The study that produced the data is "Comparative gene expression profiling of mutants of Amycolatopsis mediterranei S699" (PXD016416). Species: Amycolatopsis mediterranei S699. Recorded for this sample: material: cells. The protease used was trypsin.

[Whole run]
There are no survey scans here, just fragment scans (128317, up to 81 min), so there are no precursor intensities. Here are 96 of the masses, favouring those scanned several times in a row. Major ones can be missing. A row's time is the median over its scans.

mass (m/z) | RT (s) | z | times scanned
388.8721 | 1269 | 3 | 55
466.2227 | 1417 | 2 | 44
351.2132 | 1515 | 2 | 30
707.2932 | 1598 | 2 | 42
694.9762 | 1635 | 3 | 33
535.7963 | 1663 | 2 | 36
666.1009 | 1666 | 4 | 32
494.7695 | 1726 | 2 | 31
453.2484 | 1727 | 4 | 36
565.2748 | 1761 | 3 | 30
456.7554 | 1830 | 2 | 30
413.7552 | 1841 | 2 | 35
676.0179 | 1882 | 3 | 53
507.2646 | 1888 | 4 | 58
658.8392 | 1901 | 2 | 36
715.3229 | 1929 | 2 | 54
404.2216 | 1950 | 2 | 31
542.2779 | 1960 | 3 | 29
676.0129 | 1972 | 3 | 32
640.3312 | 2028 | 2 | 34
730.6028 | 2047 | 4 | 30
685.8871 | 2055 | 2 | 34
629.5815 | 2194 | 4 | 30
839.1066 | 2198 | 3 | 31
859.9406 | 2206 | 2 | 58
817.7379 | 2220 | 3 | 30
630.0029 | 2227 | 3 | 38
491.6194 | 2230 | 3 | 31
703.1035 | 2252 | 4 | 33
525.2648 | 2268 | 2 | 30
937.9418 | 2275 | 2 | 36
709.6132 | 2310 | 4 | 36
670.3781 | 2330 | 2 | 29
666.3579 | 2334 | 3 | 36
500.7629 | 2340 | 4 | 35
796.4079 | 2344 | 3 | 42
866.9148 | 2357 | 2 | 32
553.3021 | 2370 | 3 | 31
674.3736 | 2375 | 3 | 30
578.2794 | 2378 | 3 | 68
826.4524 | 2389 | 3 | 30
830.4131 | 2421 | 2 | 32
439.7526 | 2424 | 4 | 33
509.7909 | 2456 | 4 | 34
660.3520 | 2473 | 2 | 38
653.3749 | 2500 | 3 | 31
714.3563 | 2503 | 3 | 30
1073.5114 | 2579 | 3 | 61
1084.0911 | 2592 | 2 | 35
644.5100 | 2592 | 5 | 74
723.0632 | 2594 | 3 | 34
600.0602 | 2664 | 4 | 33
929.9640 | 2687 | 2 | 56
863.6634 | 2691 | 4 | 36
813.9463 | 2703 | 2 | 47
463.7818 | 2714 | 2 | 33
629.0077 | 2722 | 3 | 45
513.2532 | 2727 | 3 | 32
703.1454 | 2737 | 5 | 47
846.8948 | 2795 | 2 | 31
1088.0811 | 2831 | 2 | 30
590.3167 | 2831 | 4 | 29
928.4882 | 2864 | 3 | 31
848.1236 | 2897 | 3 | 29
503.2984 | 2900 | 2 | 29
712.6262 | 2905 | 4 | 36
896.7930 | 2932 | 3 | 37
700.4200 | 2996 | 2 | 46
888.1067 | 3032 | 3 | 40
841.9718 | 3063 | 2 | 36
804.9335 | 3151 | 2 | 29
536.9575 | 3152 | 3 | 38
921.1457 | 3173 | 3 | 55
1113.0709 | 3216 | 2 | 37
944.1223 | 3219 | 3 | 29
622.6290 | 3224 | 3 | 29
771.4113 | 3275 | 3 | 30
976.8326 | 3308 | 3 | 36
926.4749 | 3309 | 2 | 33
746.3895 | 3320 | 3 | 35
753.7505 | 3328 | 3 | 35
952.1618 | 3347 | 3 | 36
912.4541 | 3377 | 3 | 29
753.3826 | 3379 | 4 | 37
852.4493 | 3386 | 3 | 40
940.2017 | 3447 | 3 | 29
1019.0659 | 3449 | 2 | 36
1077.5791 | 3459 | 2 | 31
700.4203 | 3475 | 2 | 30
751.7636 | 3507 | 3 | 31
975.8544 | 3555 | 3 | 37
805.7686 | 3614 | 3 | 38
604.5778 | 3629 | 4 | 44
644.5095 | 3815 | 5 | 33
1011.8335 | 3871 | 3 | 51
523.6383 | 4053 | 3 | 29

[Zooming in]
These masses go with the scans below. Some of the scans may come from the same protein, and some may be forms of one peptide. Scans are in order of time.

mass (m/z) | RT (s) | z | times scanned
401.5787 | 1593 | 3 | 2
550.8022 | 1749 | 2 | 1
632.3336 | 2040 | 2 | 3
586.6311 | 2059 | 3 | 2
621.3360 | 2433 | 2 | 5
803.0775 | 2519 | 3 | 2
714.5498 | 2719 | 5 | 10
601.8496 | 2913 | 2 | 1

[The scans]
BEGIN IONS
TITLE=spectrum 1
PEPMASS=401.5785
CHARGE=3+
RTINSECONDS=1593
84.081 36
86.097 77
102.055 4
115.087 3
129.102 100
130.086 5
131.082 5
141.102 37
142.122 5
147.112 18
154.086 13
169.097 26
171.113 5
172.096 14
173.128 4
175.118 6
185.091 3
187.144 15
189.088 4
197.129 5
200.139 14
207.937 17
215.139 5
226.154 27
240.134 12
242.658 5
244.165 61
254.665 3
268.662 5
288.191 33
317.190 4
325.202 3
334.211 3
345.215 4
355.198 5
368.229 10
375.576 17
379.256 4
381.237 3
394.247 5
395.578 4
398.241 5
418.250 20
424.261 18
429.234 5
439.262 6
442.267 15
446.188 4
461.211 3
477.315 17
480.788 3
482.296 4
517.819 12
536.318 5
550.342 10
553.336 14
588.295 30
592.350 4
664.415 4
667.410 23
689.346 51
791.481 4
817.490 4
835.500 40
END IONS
Suggested sequence: no confident match

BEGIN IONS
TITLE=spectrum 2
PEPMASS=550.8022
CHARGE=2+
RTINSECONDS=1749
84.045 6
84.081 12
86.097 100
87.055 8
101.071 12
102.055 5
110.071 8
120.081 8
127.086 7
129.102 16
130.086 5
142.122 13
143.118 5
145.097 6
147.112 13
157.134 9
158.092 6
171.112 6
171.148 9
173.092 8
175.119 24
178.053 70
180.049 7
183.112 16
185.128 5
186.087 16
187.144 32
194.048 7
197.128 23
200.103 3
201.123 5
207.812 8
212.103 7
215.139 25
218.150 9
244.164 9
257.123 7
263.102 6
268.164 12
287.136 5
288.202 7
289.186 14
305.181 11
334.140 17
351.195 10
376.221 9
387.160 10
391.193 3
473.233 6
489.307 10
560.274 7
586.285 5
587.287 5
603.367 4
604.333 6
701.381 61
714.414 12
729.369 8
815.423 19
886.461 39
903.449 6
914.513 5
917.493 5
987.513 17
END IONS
Suggested sequence: ITANPDLAGTK (99%)
Fragment matches: imm(L/I) 86.097, y7 701.381, y9 886.461, a2 187.144, b2 215.139, b2-H2O 197.128, y8 815.423, y10 987.513, internal-AN 186.087, y1-H2O 129.102, y1 147.112, imm(K-NH3) 84.081, b3-H2O 268.164, y3 305.181, y7^2+ 351.195, y5 489.307, y4 376.221, internal-LA-CO 157.134, internal-TA 173.092, imm(N) 87.055, internal-NP 212.103, internal-AN-CO 158.092, y6 604.333, internal-TA-CO 145.097, internal-LA 185.128, y1-NH3 130.086, internal-TAN 287.136

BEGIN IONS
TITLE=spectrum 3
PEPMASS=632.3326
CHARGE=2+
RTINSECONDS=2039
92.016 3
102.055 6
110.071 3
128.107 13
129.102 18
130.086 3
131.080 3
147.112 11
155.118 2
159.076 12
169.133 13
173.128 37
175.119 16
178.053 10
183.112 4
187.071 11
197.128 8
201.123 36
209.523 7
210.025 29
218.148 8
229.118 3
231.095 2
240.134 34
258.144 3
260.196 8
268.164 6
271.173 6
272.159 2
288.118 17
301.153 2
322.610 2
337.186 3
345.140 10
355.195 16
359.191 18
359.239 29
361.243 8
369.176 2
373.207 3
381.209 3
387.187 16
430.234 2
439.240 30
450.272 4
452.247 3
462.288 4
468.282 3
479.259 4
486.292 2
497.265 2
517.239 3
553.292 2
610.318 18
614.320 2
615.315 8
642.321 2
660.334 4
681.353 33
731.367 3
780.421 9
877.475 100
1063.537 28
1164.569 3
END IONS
Suggested sequence: VTGEPVAGTAYAK (99%)
Fragment matches: y9 877.475, a2 173.128, b2 201.123, b3-H2O 240.134, y7 681.353, y9^2+ 439.240, y11 1063.537, a4 359.191, y1-H2O 129.102, y6 610.318, internal-TGE 288.118, b4 387.187, internal-PV-CO 169.133, internal-TG 159.076, internal-GE 187.071, y1 147.112, y8 780.421, internal-PV 197.128, y2 218.148, internal-PVA 268.164, imm(E) 102.055, b2-H2O 183.112, b3 258.144, y4 452.247, y12 1164.569, y3 381.209, y1-NH3 130.086, internal-TG-CO 131.080, b4-H2O 369.176, y5 553.292, y9-H2O^2+ 430.234

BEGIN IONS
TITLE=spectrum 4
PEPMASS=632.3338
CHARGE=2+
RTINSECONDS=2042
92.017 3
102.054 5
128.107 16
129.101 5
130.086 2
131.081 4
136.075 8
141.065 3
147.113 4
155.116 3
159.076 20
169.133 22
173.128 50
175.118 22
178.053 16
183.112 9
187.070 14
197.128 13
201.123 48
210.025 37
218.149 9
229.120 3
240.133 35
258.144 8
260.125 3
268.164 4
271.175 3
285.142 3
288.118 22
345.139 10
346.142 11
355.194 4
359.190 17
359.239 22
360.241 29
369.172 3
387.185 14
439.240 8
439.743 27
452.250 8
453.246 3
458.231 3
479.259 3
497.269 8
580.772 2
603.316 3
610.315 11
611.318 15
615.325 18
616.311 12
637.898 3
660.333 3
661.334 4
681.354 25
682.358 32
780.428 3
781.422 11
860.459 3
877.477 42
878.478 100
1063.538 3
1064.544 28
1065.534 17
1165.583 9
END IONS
Same precursor as scan 3 and at about the same time. The peaks in common include scan 3's y2, y4, y6, y7, y8, y9, y9^2+ and y11.
Suggested sequence: VTGEPVAGTAYAK (99%)
Fragment matches: a2 173.128, b2 201.123, y9 877.477, b3-H2O 240.133, y7 681.354, internal-TGE 288.118, a4 359.190, b4 387.185, y6 610.315, b2-H2O 183.112, y2 218.149, b3 258.144, internal-PVAGTA 497.269, y9^2+ 439.240, y4 452.250, imm(Y) 136.075, imm(E) 102.054, y1-H2O 129.101, y1 147.113, internal-PVA 268.164, y11 1063.538, b4-H2O 369.172, y8 780.428, y1-NH3 130.086

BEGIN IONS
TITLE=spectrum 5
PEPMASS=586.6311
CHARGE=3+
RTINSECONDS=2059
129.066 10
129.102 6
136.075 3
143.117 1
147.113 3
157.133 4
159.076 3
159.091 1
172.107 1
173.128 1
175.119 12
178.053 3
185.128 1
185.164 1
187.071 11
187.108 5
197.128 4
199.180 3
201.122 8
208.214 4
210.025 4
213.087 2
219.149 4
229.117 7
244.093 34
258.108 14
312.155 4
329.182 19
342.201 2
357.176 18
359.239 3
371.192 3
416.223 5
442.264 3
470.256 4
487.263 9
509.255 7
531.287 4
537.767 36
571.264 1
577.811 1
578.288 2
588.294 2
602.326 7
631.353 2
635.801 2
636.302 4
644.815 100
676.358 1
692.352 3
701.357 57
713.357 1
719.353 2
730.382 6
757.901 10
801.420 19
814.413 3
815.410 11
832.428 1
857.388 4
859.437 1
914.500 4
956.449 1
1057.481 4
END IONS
Suggested sequence: GADLIDVGGESTRPGASR (99%)
Fragment matches: y13^2+ 644.815, y14^2+ 701.357, y11^2+ 537.767, b3 244.093, a4 329.182, b4 357.176, y1 175.119, y16^2+ 815.410, y15^2+ 757.901, b2 129.066, y5 487.263, internal-DL-CO 201.122, y10^2+ 509.255, internal-DL 229.117, y8^2+ 416.223, y13-NH3^2+ 636.302, b5 470.256, a5 442.264, y14-H2O^2+ 692.352, y8-NH3 814.413, internal-AS 159.076, internal-DLI 342.201, y13-H2O^2+ 635.801, y12-H2O^2+ 578.288, b15^2+ 713.357
Further peaks fit a co-eluting peptide: DAAIAQAGDLAR/2 at m/z 586.30, with b2 187.071, b3 258.108, y3 359.239, b4 371.192, y5 531.287, y6 602.326, y7 730.382, y8 801.420, y9 914.500

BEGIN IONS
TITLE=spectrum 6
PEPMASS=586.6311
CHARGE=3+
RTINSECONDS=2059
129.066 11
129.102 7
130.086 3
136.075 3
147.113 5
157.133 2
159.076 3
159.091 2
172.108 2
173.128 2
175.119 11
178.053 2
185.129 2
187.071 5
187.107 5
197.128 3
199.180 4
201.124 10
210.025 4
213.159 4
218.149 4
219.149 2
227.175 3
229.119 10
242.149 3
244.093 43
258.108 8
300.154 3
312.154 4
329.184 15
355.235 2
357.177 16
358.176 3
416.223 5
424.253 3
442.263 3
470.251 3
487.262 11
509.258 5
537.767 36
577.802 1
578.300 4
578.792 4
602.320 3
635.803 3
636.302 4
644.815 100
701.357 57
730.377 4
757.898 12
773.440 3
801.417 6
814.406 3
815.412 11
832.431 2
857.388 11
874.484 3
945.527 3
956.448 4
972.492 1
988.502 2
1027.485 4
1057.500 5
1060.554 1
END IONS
The same precursor as scan 5 and at about the same time. The peaks in common include that scan's y5, y8^2+, y10^2+, y11^2+, y13^2+, y14^2+, y15^2+ and y16^2+.
Suggested sequence: GADLIDVGGESTRPGASR (99%)
Fragment matches: y13^2+ 644.815, y14^2+ 701.357, b3 244.093, y11^2+ 537.767, b4 357.177, a4 329.184, y15^2+ 757.898, b2 129.066, y5 487.262, y16^2+ 815.412, y1 175.119, internal-DL-CO 201.124, internal-DL 229.119, y8^2+ 416.223, internal-AD 187.071, y11-NH3 1057.500, y10^2+ 509.258, internal-LI-CO 199.180, y12-H2O^2+ 578.300, y12-NH3^2+ 578.792, internal-AS 159.076, internal-ADL 300.154, internal-LI 227.175

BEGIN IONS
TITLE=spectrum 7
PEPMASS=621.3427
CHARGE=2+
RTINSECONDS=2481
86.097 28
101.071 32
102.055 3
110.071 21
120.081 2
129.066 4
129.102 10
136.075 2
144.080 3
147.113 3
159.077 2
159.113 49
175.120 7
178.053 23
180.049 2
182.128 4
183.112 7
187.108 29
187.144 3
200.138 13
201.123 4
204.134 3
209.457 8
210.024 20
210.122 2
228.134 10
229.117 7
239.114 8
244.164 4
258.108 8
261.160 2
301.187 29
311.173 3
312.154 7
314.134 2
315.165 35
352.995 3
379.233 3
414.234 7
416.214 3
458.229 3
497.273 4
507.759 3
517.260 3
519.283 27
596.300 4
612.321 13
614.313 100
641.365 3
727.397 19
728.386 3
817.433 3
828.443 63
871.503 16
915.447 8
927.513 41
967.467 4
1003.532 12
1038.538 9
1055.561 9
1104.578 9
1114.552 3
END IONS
Suggested sequence: SVQVTIPTDGPK (99%)
Fragment matches: y6 614.313, y8 828.443, a2 159.113, y9 927.513, b3 315.165, imm(Q) 101.071, y3 301.187, b2 187.108, imm(L/I) 86.097, y10-H2O^2+ 519.283, y7 727.397, internal-VQ-CO 200.138, internal-VQ 228.134, y1-H2O 129.102, y10-NH3 1038.538, b4 414.234, internal-VT-H2O 183.112, internal-VT 201.123, b5-H2O 497.273, y6-H2O 596.300, y2 244.164, y1 147.113, y4 416.214, y5 517.260, internal-PTD 314.134

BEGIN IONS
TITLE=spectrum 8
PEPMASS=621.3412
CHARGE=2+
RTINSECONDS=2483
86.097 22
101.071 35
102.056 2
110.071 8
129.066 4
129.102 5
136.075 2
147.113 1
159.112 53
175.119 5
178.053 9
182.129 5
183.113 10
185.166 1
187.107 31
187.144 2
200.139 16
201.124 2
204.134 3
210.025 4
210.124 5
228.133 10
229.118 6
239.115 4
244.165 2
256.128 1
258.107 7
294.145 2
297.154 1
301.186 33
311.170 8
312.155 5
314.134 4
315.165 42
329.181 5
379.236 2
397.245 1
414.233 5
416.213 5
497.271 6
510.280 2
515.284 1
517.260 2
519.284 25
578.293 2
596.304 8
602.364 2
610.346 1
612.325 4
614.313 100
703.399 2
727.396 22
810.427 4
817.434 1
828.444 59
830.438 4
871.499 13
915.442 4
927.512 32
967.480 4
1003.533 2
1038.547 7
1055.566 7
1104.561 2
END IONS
Same precursor as scan 7 and at about the same time. Recurring here: scan 7's y2, y3, y4, y5, y6, y7, y8 and y9.
Suggested sequence: SVQVTIPTDGPK (99%)
Fragment matches: y6 614.313, y8 828.444, a2 159.112, b3 315.165, imm(Q) 101.071, y3 301.186, y9 927.512, b2 187.107, y10-H2O^2+ 519.284, imm(L/I) 86.097, y7 727.396, internal-VQ-CO 200.139, internal-VQ 228.133, internal-VT-H2O 183.113, y6-H2O 596.304, internal-QVT-H2O 311.170, y10 1055.566, y10-NH3 1038.547, b5-H2O 497.271, y4 416.213, b4 414.233, internal-QVT 329.181, y1-H2O 129.102, internal-PTD 314.134, y8-H2O 810.427, internal-VT 201.124, y2 244.165, y5 517.260, b3-H2O 297.154, b5 515.284, y1 147.113

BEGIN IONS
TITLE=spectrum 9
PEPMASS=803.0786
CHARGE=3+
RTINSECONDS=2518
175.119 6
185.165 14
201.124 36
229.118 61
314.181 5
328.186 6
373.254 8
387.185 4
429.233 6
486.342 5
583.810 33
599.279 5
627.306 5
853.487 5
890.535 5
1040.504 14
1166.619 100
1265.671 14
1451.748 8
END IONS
Suggested sequence: VEVTDAGAGGVADVPTDETHLVVR (90%)
Fragment matches: y10 1166.619, b2 229.118, a2 201.124, y10^2+ 583.810, y11 1265.671, y3 373.254, y13 1451.748, b3 328.186, b4 429.233, y1 175.119, y7 853.487, y4 486.342, internal-VTDA 387.185

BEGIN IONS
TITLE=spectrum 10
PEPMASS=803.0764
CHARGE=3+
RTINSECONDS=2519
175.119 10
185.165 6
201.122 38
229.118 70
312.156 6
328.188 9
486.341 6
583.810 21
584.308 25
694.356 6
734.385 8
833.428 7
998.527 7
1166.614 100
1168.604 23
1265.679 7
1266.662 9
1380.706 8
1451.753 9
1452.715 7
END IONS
Same precursor as scan 9 and at about the same time. Shared peaks include scan 9's b2, b3, y1, y4, y10, y10^2+, y11 and y13.
Suggested sequence: VEVTDAGAGGVADVPTDETHLVVR (90%)
Fragment matches: y10 1166.614, b2 229.118, a2 201.122, y10^2+ isotope 584.308, y10^2+ 583.810, y1 175.119, b3 328.188, y13 1451.753, y12 1380.706, y11 1265.679, y4 486.341, internal-DVP 312.156

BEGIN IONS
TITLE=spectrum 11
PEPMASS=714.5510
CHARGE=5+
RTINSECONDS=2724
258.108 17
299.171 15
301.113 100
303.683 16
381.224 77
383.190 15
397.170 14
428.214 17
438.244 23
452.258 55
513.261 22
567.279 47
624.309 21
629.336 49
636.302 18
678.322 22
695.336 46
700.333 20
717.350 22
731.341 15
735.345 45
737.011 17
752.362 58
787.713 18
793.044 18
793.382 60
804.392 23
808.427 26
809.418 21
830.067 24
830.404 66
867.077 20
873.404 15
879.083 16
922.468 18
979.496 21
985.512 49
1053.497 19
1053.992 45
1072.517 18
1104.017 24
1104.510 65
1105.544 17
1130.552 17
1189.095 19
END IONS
Suggested sequence: unidentified

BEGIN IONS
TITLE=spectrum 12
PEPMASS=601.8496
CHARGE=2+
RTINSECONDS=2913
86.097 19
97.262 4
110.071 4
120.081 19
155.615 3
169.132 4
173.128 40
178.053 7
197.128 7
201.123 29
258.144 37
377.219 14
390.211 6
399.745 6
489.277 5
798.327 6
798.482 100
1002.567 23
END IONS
Suggested sequence: SLGFPVLVGASR (90%)
Fragment matches: y8 798.482, a2 173.128, b3 258.144, b2 201.123, y10 1002.567, imm(L/I) 86.097, imm(F) 120.081, internal-PV 197.128, y4 390.211, y8^2+ 399.745, y5 489.277, internal-PV-CO 169.132

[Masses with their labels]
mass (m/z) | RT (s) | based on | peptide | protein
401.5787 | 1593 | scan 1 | no label | -
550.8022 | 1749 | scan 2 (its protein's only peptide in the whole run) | ITANPDLAGTK | Two-component system response regulator (A0A9R0U5B7) (rests on one peptide)
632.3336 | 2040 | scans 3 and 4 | VTGEPVAGTAYAK | Uncharacterized protein (A0A9R0NSA1)
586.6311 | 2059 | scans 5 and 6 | GADLIDVGGESTRPGASR | Dihydropteroate synthase (A0A9R0P6W2)
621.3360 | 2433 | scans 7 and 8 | SVQVTIPTDGPK | Uncharacterized protein (A0A9R0NSA1)
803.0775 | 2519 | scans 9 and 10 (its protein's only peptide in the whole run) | VEVTDAGAGGVADVPTDETHLVVR | thrB (rests on one peptide)
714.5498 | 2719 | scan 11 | no label | -
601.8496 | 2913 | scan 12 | SLGFPVLVGASR | Dihydropteroate synthase (A0A9R0P6W2)

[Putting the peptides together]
- Scans 3, 4, 7 and 8: 2 peptides of Uncharacterized protein (RAM_06030, A0A9R0NSA1). These scans cover residues 155-179 of its 200 residues.
- Scans 5, 6 and 12: 2 peptides of Dihydropteroate synthase (RAM_44875, A0A9R0P6W2). These scans cover residues 34-51 and 192-203 of its 265 residues.